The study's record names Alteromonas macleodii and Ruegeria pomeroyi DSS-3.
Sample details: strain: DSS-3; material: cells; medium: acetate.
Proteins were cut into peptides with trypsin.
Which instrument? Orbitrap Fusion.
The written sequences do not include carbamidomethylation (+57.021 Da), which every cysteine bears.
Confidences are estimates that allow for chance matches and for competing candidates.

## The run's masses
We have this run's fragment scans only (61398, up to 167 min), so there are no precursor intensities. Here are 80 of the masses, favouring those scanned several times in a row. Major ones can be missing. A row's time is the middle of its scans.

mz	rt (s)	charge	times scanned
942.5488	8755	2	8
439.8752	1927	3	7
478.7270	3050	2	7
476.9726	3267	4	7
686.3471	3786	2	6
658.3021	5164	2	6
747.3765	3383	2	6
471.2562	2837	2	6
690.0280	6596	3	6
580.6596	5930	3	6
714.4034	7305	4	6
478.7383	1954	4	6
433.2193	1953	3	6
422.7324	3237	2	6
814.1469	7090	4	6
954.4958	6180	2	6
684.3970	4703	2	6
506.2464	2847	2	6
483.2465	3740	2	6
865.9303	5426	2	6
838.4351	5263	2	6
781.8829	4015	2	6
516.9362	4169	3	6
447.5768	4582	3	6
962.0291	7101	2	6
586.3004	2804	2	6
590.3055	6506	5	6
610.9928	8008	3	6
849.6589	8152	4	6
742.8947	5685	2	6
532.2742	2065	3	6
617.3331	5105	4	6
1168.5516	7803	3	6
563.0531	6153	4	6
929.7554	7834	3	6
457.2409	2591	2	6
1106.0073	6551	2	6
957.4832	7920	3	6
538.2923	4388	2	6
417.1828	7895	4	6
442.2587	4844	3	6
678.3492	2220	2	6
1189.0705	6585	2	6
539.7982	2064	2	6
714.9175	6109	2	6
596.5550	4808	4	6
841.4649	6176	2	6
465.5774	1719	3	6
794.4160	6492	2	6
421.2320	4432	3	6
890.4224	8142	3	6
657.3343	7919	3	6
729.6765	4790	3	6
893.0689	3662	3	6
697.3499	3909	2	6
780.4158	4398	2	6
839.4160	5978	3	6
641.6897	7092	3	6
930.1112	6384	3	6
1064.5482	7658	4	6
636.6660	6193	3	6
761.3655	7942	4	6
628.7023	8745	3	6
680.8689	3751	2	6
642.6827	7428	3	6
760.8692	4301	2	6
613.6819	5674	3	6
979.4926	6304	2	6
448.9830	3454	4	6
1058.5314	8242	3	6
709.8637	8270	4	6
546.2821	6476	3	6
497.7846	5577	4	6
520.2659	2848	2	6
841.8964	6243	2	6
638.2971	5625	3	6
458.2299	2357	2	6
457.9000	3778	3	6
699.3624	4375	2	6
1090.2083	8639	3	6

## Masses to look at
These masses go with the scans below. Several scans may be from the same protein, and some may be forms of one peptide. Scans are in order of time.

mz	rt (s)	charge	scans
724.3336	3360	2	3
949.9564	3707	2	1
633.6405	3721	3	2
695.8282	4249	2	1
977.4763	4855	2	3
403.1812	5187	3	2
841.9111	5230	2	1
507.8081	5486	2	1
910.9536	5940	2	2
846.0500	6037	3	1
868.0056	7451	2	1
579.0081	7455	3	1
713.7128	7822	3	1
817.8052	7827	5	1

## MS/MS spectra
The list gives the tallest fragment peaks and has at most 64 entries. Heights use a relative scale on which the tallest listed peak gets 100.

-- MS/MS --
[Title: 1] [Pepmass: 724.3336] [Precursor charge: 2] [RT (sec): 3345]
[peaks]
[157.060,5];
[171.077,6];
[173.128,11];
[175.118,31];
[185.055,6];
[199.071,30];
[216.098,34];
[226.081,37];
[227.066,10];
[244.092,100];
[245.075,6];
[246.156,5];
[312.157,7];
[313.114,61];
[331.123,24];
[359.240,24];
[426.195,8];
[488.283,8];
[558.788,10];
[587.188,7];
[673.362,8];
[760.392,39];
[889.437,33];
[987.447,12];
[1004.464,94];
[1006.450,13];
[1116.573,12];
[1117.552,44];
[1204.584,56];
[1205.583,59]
Fragment matches:
m/z 175.118: y1
m/z 246.156: y2
m/z 359.240: y3
m/z 488.283: y4
m/z 673.362: y6
m/z 760.392: y7
m/z 889.437: y8
m/z 1004.464: y9
m/z 1117.552: y10
m/z 1204.584: y11
m/z 244.092: b2
m/z 331.123: b3
m/z 987.447: y9-NH3
m/z 226.081: b2-H2O
m/z 227.066: b2-NH3
m/z 313.114: b3-H2O
m/z 426.195: b4-H2O
m/z 216.098: a2
m/z 245.075: internal DE
m/z 1205.583: y11 isotope
Proposed sequence: NESIDESNAELAR (prob. 99%)
Protein: Cytochrome c-type biogenesis protein (SPO1881, Q5LS87)

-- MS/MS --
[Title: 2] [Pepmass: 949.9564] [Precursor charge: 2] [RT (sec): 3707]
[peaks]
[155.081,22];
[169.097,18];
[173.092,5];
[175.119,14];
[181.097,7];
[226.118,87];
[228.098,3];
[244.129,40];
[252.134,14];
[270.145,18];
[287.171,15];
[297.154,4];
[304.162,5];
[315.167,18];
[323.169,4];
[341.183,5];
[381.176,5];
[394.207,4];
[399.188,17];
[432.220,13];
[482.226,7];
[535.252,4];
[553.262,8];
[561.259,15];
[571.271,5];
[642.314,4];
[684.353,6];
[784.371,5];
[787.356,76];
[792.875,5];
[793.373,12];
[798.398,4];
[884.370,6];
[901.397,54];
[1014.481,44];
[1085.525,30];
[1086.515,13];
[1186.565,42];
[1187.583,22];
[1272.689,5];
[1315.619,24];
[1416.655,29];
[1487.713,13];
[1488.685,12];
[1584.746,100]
Fragment matches:
m/z 175.119: y1
m/z 304.162: y2
m/z 432.220: y3
m/z 561.259: y4
m/z 787.356: y6
m/z 901.397: y7
m/z 1014.481: y8
m/z 1085.525: y9
m/z 1186.565: y10
m/z 1315.619: y11
m/z 1416.655: y12
m/z 1584.746: y14
m/z 792.875: y14(2+)
m/z 173.092: b2
m/z 244.129: b3
m/z 315.167: b4
m/z 884.370: y7-NH3
m/z 784.371: y14-NH3(2+)
m/z 155.081: b2-H2O
m/z 226.118: b3-H2O
m/z 297.154: b4-H2O
m/z 394.207: b5-H2O
m/z 287.171: a4
m/z 169.097: internal AP
m/z 252.134: internal PAT-H2O
m/z 270.145: internal PAT
m/z 341.183: internal TAAP
m/z 399.188: internal PATE
m/z 571.271: internal PATETA
Proposed sequence: ATAAPATETALNPEEQER (prob. 99%)
Protein: Cytochrome c-type biogenesis protein (SPO1881, Q5LS87)

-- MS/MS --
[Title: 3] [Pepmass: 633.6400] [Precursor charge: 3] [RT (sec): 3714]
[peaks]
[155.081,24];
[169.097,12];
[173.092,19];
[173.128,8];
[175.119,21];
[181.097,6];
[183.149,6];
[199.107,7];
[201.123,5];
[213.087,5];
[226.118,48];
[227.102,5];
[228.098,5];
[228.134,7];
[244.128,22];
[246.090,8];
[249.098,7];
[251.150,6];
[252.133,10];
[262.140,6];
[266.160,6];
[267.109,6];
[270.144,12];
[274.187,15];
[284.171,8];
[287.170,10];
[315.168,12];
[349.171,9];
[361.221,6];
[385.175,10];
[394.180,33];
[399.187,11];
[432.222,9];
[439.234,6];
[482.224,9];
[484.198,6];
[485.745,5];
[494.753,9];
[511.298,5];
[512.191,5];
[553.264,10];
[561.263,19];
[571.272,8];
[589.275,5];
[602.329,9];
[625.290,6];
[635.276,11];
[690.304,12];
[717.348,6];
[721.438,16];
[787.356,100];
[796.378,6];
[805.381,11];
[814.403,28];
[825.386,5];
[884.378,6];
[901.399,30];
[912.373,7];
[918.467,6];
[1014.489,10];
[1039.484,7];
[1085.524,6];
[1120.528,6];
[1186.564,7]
The same neutral mass as scan 2, at another charge and at about the same time. Recurring here: that scan's y1, y3, y4, y6, y7, y8, y9 and y10.
Fragment matches:
m/z 175.119: y1
m/z 432.222: y3
m/z 561.263: y4
m/z 690.304: y5
m/z 787.356: y6
m/z 394.180: y6(2+)
m/z 901.399: y7
m/z 1014.489: y8
m/z 1085.524: y9
m/z 1186.564: y10
m/z 173.092: b2
m/z 244.128: b3
m/z 315.168: b4
m/z 814.403: b9
m/z 385.175: y6-H2O(2+)
m/z 884.378: y7-NH3
m/z 155.081: b2-H2O
m/z 226.118: b3-H2O
m/z 796.378: b9-H2O
m/z 287.170: a4
m/z 169.097: internal AP
m/z 199.107: internal PE-CO
m/z 227.102: internal PE
m/z 228.134: internal LN
m/z 252.133: internal PAT-H2O
m/z 270.144: internal PAT
m/z 399.187: internal PATE
m/z 571.272: internal PATETA
Proposed sequence: ATAAPATETALNPEEQER (prob. 99%)
Protein: Cytochrome c-type biogenesis protein (SPO1881, Q5LS87)
Probably mixed in: MNEHLTVVDHPLVQHK/3 at m/z 633.00, with b2 246.090, y2 284.171, y4 511.298, b4 512.191, y6 721.438, b7 825.386, b9 1039.484

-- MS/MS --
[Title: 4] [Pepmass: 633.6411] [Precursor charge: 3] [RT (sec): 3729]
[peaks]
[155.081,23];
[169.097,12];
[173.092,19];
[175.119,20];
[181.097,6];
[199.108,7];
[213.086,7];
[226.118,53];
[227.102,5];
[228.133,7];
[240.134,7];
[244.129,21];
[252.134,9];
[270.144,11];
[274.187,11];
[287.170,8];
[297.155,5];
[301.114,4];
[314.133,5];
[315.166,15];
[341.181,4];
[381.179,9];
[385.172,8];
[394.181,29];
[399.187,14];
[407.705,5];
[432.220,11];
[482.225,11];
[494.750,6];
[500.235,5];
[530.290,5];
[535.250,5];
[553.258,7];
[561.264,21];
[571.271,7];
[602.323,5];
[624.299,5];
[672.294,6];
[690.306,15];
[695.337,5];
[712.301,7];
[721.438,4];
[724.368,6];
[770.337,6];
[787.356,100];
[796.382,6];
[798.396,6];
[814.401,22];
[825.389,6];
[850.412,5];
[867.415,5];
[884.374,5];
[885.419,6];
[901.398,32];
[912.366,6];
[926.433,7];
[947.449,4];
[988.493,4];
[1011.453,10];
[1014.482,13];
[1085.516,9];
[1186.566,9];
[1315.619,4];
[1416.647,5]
Same neutral mass as scan 2, in a different charge state and at about the same time. Shared peaks include that scan's y4, y6, y7, y8, y9, y10, y11 and y12.
Fragment matches:
m/z 175.119: y1
m/z 432.220: y3
m/z 561.264: y4
m/z 690.306: y5
m/z 787.356: y6
m/z 394.181: y6(2+)
m/z 901.398: y7
m/z 1014.482: y8
m/z 1085.516: y9
m/z 1186.566: y10
m/z 1315.619: y11
m/z 1416.647: y12
m/z 173.092: b2
m/z 244.129: b3
m/z 315.166: b4
m/z 672.294: y5-H2O
m/z 770.337: y6-NH3
m/z 385.172: y6-H2O(2+)
m/z 884.374: y7-NH3
m/z 155.081: b2-H2O
m/z 226.118: b3-H2O
m/z 297.155: b4-H2O
m/z 695.337: b8-H2O
m/z 796.382: b9-H2O
m/z 867.415: b10-H2O
m/z 287.170: a4
m/z 169.097: internal AP
m/z 199.108: internal PE-CO
m/z 227.102: internal PE
m/z 228.133: internal LN
m/z 240.134: internal AAP
m/z 252.134: internal PAT-H2O
m/z 270.144: internal PAT
m/z 341.181: internal TAAP
m/z 399.187: internal PATE
m/z 500.235: internal PATET
m/z 571.271: internal PATETA
Proposed sequence: ATAAPATETALNPEEQER (prob. 99%)
Protein: Cytochrome c-type biogenesis protein (SPO1881, Q5LS87)

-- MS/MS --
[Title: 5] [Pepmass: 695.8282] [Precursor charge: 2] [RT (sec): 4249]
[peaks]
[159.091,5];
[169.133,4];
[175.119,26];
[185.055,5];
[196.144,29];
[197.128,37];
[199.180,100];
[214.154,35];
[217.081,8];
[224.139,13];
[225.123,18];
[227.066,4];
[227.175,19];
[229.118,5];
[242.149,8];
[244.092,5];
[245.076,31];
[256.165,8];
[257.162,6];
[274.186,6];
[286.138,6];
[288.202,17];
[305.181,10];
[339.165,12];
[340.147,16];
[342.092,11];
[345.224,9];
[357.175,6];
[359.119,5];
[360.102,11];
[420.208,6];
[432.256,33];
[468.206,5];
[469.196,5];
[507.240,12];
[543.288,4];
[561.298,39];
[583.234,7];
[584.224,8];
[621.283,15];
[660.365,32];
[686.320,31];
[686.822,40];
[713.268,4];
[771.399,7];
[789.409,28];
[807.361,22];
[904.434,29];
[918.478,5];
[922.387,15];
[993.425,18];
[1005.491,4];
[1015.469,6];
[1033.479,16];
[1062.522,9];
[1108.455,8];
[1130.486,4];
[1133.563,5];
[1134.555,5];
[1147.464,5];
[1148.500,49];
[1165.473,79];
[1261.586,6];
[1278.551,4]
Fragment matches: no assignments
Proposed sequence: no peptide assigned
A peptide near this m/z would explain some peaks: QLDEDEVESAVR/2 at m/z 695.33, with y1 175.119, b2 242.149, y2 274.186, y3 345.224, b3 357.175, y4 432.256, y5 561.298, y6 660.365, y7 789.409, y8 904.434, y9 1033.479, y10 1148.500, y11 1261.586

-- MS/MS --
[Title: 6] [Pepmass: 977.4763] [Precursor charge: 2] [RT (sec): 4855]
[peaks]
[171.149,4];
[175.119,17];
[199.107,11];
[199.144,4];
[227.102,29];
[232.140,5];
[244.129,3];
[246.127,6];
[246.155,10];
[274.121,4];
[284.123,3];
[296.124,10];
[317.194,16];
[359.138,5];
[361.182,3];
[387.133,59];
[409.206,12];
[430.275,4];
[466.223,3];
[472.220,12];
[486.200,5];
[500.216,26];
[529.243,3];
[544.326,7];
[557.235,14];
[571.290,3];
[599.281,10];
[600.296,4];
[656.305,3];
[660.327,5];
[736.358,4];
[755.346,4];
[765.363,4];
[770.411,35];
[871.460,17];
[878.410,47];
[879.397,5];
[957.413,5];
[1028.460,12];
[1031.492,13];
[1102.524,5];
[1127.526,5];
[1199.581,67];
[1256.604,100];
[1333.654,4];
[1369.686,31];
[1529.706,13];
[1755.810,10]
Fragment matches:
m/z 175.119: y1
m/z 246.155: y2
m/z 317.194: y3
m/z 430.275: y4
m/z 770.411: y7
m/z 871.460: y8
m/z 1031.492: y9
m/z 1102.524: y10
m/z 1199.581: y11
m/z 600.296: y11(2+)
m/z 1256.604: y12
m/z 1369.686: y13
m/z 1529.706: y14
m/z 765.363: y14(2+)
m/z 1755.810: y16
m/z 878.410: y16(2+)
m/z 199.144: b2
m/z 171.149: a2
m/z 199.107: internal TP
m/z 227.102: internal PE
m/z 246.127: internal CL-CO
m/z 274.121: internal CL
m/z 359.138: internal CTP
m/z 387.133: internal PEC
m/z 486.200: internal VPEC
m/z 500.216: internal PECL
m/z 557.235: internal PECLG
Proposed sequence: VVPECLGPACTPENIAAR (prob. 99%)
Protein: Lipid-A-disaccharide synthase (lpxB, Q5LSU1)

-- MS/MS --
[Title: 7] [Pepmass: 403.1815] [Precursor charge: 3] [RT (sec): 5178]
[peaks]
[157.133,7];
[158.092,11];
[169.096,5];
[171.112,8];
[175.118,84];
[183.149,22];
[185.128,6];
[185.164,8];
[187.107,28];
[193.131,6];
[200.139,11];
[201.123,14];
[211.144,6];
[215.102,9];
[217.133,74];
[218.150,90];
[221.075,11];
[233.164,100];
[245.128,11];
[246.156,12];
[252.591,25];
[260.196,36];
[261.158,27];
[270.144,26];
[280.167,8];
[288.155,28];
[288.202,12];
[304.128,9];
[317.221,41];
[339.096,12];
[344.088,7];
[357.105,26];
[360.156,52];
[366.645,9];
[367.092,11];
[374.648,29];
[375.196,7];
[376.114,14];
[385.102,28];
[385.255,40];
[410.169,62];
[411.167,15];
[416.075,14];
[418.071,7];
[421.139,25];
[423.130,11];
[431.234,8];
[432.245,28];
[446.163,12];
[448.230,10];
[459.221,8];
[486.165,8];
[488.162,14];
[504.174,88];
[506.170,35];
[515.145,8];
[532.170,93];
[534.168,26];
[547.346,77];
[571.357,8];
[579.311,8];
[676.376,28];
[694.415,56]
Fragment matches: no assignments
Proposed sequence: none found

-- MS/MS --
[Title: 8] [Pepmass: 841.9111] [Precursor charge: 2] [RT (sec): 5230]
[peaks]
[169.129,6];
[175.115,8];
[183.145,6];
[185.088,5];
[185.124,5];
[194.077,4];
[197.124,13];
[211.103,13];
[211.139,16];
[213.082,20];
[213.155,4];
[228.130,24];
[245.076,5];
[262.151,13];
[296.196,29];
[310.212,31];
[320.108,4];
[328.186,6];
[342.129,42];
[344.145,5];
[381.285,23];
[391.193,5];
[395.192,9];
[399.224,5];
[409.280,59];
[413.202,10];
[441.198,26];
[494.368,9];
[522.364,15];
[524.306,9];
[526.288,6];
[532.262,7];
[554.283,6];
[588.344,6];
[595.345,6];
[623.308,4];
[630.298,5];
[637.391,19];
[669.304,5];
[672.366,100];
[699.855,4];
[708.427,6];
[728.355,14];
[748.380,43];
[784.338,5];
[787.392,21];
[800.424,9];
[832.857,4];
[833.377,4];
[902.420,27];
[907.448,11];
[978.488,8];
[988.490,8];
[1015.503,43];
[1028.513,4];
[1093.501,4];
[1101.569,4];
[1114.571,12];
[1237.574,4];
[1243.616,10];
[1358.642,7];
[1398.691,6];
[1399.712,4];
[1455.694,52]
Fragment matches:
m/z 262.151: y2
m/z 391.193: y3
m/z 672.366: y6
m/z 787.392: y7
m/z 902.420: y8
m/z 1015.503: y9
m/z 1114.571: y10
m/z 1243.616: y11
m/z 1358.642: y12
m/z 1455.694: y13
m/z 728.355: y13(2+)
m/z 328.186: internal VLD
m/z 342.129: internal PDE
m/z 344.145: internal DEV
m/z 441.198: internal PDEV
m/z 554.283: internal PDEVL
m/z 669.304: internal PDEVLD
Proposed sequence: VQPDEVLDDPALESR (prob. 99%)
Protein: Cytochrome c-type biogenesis protein (SPO1881, Q5LS87)

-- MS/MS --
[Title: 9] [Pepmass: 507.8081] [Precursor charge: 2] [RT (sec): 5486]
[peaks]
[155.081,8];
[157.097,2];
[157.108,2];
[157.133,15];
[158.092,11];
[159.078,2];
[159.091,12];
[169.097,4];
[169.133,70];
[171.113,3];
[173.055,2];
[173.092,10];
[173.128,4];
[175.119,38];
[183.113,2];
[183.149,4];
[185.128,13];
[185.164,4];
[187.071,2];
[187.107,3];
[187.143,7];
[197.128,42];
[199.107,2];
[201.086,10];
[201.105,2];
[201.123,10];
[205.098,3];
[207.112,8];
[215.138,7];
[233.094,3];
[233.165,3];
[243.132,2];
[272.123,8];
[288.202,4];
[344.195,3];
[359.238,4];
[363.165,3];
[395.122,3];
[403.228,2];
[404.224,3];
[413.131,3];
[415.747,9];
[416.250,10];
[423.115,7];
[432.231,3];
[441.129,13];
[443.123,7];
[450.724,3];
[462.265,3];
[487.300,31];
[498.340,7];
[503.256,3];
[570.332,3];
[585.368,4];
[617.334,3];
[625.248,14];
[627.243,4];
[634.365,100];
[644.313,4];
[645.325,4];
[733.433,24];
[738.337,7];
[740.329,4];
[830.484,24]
Fragment matches:
m/z 175.119: y1
m/z 288.202: y2
m/z 359.238: y3
m/z 487.300: y5
m/z 634.365: y6
m/z 733.433: y7
m/z 830.484: y8
m/z 415.747: y8(2+)
m/z 185.128: b2
m/z 157.108: y1-H2O
m/z 158.092: y1-NH3
m/z 617.334: y6-NH3
m/z 157.133: a2
m/z 169.097: internal AP
m/z 169.133: internal PV-CO
m/z 197.128: internal PV
m/z 205.098: internal FG
m/z 344.195: internal PVF
Proposed sequence: LAPVFGAALR (prob. 99%)
Protein: Lipid-A-disaccharide synthase (lpxB, Q5LSU1)

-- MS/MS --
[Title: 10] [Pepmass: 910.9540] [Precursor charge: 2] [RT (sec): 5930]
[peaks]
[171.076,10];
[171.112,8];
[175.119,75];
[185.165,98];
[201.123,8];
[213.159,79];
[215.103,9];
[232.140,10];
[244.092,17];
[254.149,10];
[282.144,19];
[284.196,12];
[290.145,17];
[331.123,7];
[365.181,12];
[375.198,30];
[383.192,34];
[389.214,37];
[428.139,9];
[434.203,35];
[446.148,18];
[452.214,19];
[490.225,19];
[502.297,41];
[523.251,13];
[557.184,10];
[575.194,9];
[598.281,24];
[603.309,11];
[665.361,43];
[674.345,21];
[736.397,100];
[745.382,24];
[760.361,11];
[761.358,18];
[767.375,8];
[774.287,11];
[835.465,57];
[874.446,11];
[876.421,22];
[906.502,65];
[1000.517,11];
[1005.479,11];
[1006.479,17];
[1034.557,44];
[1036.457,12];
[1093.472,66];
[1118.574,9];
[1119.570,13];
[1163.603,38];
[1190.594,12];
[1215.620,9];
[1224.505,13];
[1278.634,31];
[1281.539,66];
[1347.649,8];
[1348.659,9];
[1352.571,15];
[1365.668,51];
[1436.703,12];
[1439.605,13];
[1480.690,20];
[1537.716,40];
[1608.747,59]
Fragment matches:
m/z 175.119: y1
m/z 290.145: y2
m/z 389.214: y3
m/z 502.297: y4
m/z 665.361: y5
m/z 736.397: y6
m/z 835.465: y7
m/z 906.502: y8
m/z 1034.557: y9
m/z 1163.603: y10
m/z 1278.634: y11
m/z 1365.668: y12
m/z 1480.690: y13
m/z 1537.716: y14
m/z 1608.747: y15
m/z 213.159: b2
m/z 284.196: b3
m/z 1347.649: y12-H2O
m/z 185.165: a2
m/z 171.112: internal VA
m/z 215.103: internal VD
m/z 244.092: internal AGD
m/z 331.123: internal AGDS
m/z 1348.659: y12-H2O isotope
Proposed sequence: LVAGDSDEQAVAYIVDR (prob. 99%)
Protein: Cytochrome c-type biogenesis protein (SPO1881, Q5LS87)

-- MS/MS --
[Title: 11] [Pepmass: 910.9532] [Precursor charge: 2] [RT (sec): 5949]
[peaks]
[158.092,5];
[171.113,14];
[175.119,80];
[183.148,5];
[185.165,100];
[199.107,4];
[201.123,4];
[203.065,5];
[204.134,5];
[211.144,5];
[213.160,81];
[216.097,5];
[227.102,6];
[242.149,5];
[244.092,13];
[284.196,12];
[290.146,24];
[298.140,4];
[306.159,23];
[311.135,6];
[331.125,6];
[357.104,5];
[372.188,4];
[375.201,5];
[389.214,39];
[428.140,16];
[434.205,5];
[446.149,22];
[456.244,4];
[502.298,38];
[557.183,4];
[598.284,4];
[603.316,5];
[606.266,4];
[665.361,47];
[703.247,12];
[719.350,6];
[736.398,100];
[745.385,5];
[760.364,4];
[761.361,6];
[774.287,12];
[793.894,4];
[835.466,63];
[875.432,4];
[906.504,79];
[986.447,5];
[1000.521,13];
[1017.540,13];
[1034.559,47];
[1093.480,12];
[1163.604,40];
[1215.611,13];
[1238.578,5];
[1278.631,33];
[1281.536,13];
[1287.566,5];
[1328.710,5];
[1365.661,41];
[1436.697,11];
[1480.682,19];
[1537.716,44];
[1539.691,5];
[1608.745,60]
Same precursor as scan 10 and at about the same time. Shared peaks include scan 10's y8, y9, y10, y11, y12, y13, y14 and y15.
Fragment matches:
m/z 175.119: y1
m/z 290.146: y2
m/z 389.214: y3
m/z 502.298: y4
m/z 665.361: y5
m/z 736.398: y6
m/z 835.466: y7
m/z 906.504: y8
m/z 1034.559: y9
m/z 1163.604: y10
m/z 1278.631: y11
m/z 1365.661: y12
m/z 1480.682: y13
m/z 1537.716: y14
m/z 1608.745: y15
m/z 213.160: b2
m/z 284.196: b3
m/z 456.244: b5
m/z 986.447: b10
m/z 158.092: y1-NH3
m/z 372.188: y3-NH3
m/z 1017.540: y9-NH3
m/z 185.165: a2
m/z 171.113: internal VA
m/z 203.065: internal DS
m/z 242.149: internal AVA
m/z 244.092: internal AGD
m/z 331.125: internal AGDS
Proposed sequence: LVAGDSDEQAVAYIVDR (prob. 99%)
Protein: Cytochrome c-type biogenesis protein (SPO1881, Q5LS87)

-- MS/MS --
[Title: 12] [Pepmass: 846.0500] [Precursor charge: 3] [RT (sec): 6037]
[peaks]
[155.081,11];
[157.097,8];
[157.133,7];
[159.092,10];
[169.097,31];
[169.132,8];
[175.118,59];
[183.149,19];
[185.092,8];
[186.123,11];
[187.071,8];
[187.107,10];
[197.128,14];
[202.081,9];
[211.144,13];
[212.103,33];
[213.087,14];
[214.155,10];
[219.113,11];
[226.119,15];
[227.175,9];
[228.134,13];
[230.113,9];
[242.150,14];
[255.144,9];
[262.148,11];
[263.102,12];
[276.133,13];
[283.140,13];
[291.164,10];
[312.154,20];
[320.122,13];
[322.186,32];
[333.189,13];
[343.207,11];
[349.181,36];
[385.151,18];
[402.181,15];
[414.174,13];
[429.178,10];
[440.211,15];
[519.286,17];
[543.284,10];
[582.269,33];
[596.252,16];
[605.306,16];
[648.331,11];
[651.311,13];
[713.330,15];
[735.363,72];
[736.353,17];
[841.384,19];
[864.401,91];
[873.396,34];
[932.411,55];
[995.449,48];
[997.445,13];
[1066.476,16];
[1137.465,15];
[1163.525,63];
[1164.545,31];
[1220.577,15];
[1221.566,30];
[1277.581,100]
Fragment matches:
m/z 175.118: y1
m/z 262.148: y2
m/z 349.181: y3
m/z 519.286: y5
m/z 648.331: y6
m/z 735.363: y7
m/z 864.401: y8
m/z 995.449: y9
m/z 1066.476: y10
m/z 1163.525: y11
m/z 582.269: y11(2+)
m/z 1220.577: y12
m/z 1277.581: y13
m/z 242.150: b2
m/z 402.181: b3
m/z 713.330: b6
m/z 841.384: b7
m/z 385.151: b3-NH3
m/z 596.252: b5-H2O
m/z 214.155: a2
m/z 155.081: internal GP
m/z 157.097: internal GV
m/z 169.097: internal PA
m/z 185.092: internal PD-CO
m/z 187.071: internal EG
m/z 212.103: internal GGP
m/z 213.087: internal PD
m/z 226.119: internal GPA
m/z 228.134: internal VQ
m/z 263.102: internal FD
m/z 276.133: internal QF
m/z 283.140: internal GGPA
m/z 312.154: internal PDV
m/z 320.122: internal FDG
m/z 429.178: internal PAME
m/z 440.211: internal PDVQ
Proposed sequence: QLCPDVQFDGVGGPAMESEGLSSR (prob. 99%)
Protein: Lipid-A-disaccharide synthase (lpxB, Q5LSU1)

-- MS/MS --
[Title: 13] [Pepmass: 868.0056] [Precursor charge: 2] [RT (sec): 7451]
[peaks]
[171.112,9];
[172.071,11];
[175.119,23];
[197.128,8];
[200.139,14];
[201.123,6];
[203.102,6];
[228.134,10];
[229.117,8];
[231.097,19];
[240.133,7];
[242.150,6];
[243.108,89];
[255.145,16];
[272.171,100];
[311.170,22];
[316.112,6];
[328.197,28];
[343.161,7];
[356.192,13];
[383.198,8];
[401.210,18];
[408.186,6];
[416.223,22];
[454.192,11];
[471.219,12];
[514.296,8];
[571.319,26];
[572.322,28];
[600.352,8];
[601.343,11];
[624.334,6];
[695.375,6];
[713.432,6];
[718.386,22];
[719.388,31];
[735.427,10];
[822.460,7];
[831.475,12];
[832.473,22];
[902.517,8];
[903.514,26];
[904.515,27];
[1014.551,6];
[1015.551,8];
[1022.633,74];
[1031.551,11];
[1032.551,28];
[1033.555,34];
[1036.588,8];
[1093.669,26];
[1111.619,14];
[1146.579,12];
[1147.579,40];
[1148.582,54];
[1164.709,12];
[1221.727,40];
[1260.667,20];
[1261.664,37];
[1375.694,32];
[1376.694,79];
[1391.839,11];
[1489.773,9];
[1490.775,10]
Fragment matches:
m/z 175.119: y1
m/z 416.223: y4
m/z 600.352: y6
m/z 713.432: y7
m/z 1022.633: y10
m/z 1093.669: y11
m/z 1164.709: y12
m/z 1221.727: y13
m/z 1391.839: y15
m/z 231.097: b2
m/z 401.210: b4
m/z 514.296: b5
m/z 571.319: b6
m/z 383.198: b4-H2O
m/z 624.334: b7-H2O
m/z 695.375: b8-H2O
m/z 203.102: a2
m/z 228.134: internal GLG
m/z 240.133: internal AAP
Proposed sequence: TELGLGAAPVLLALPGSR (prob. 99%)
Protein: Lipid-A-disaccharide synthase (lpxB, Q5LSU1)
Probably mixed in: AVALGAQHILLGDAEIVAAGGQENMTLSPHAAALR/4 at m/z 867.21, with b2 171.112, b3 242.150, y7 735.427, y8 822.460, y10 1036.588

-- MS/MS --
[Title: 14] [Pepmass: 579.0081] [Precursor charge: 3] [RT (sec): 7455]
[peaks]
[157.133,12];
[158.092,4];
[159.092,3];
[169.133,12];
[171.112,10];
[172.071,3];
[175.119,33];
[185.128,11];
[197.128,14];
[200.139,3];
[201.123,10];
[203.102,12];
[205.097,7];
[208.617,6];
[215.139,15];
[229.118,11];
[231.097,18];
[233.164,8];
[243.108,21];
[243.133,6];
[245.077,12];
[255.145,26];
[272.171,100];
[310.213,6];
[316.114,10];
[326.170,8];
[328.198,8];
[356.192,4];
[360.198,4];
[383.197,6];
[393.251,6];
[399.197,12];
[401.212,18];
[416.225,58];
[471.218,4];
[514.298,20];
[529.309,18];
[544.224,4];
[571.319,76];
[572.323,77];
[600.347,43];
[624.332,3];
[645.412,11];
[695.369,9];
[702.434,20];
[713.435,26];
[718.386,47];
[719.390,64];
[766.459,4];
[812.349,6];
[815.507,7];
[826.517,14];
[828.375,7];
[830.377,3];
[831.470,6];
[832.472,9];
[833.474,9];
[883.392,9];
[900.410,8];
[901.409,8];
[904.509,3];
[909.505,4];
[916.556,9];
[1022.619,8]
The same neutral mass as scan 13, at another charge and at about the same time. Shared peaks include scan 13's b2, y1, y4, y6 and y7.
Fragment matches:
m/z 175.119: y1
m/z 416.225: y4
m/z 208.617: y4(2+)
m/z 529.309: y5
m/z 600.347: y6
m/z 713.435: y7
m/z 826.517: y8
m/z 231.097: b2
m/z 909.505: b10
m/z 158.092: y1-NH3
m/z 399.197: y4-NH3
m/z 326.170: b3-H2O
m/z 383.197: b4-H2O
m/z 624.332: b7-H2O
m/z 695.369: b8-H2O
m/z 203.102: a2
m/z 310.213: internal PVL
Proposed sequence: TELGLGAAPVLLALPGSR (prob. 99%)
Protein: Lipid-A-disaccharide synthase (lpxB, Q5LSU1)

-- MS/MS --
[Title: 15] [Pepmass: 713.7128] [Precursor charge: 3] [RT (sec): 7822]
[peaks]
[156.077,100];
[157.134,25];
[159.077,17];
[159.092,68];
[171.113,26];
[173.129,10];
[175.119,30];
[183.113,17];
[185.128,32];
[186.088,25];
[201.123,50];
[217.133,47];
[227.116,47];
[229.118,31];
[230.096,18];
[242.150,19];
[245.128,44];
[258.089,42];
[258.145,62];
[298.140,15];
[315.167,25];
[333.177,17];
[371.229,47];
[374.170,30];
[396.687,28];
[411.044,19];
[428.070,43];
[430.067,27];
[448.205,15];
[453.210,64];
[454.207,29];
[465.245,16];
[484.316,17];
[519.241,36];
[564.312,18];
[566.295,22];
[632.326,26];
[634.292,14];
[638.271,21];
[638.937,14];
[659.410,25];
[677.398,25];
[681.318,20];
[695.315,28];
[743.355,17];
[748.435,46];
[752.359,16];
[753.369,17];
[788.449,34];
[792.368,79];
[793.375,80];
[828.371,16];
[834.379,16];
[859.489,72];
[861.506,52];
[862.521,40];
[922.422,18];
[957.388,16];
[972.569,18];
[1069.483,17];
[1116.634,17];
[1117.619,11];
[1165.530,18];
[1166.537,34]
Fragment matches:
m/z 175.119: y1
m/z 695.315: y5
m/z 792.368: y6
m/z 396.687: y6(2+)
m/z 1165.530: y9
m/z 465.245: b4
m/z 564.312: b5
m/z 677.398: b6
m/z 748.435: b7
m/z 861.506: b8
m/z 793.375: y6 isotope
Proposed sequence: VIDHVLALLPFEPPYMER (prob. 99%)
Protein: Lipid-A-disaccharide synthase (lpxB, Q5LSU1)
Probably mixed in: TGVLIGSGIGGLGSIAETANLIK/3 at m/z 714.41, with b2 159.077, b3 258.145, b4 371.229, y6 659.410, y7 788.449, y8 859.489, y9 972.569

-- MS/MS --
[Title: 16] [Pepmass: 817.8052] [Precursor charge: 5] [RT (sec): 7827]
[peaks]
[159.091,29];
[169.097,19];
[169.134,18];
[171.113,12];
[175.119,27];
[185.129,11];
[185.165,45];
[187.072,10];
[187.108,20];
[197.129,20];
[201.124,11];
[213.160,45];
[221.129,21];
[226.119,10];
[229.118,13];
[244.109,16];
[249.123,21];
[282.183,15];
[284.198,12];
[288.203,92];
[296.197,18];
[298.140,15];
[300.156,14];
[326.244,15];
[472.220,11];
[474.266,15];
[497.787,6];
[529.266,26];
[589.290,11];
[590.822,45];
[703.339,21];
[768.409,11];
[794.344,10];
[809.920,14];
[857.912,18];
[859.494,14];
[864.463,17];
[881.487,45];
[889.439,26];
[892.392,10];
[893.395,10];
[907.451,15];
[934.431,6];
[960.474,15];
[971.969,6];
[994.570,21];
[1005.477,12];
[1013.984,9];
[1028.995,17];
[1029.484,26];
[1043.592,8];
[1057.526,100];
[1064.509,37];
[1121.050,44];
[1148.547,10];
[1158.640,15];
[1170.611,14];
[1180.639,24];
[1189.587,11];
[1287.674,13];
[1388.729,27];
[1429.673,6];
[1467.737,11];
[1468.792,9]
Fragment matches: no assignments
Proposed sequence: unassigned

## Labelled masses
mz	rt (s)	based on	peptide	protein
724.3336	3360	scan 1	NESIDESNAELAR	Cytochrome c-type biogenesis protein (Q5LS87)
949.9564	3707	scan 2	ATAAPATETALNPEEQER	Cytochrome c-type biogenesis protein (Q5LS87)
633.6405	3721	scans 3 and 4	ATAAPATETALNPEEQER	Cytochrome c-type biogenesis protein (Q5LS87)
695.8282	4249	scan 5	not assigned	-
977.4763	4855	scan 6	VVPECLGPACTPENIAAR	lpxB
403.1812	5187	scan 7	not assigned	-
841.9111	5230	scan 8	VQPDEVLDDPALESR	Cytochrome c-type biogenesis protein (Q5LS87)
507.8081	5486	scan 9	LAPVFGAALR	lpxB
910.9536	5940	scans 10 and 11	LVAGDSDEQAVAYIVDR	Cytochrome c-type biogenesis protein (Q5LS87)
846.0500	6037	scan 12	QLCPDVQFDGVGGPAMESEGLSSR	lpxB
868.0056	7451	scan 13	TELGLGAAPVLLALPGSR	lpxB
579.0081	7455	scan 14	TELGLGAAPVLLALPGSR	lpxB
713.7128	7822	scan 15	VIDHVLALLPFEPPYMER	lpxB
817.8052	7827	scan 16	not assigned	-

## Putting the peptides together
- Scans 1, 2, 3, 4, 8, 10 and 11: 4 peptides of Cytochrome c-type biogenesis protein (SPO1881, Q5LS87). These scans cover residues 18-32, 47-59, 69-85 and 126-143 of its 150 residues.
- Scans 6, 9, 12, 13, 14 and 15: 5 peptides of Lipid-A-disaccharide synthase (lpxB, Q5LSU1). These scans cover residues 41-64, 150-167, 195-212, 219-228 and 341-358 of its 401 residues.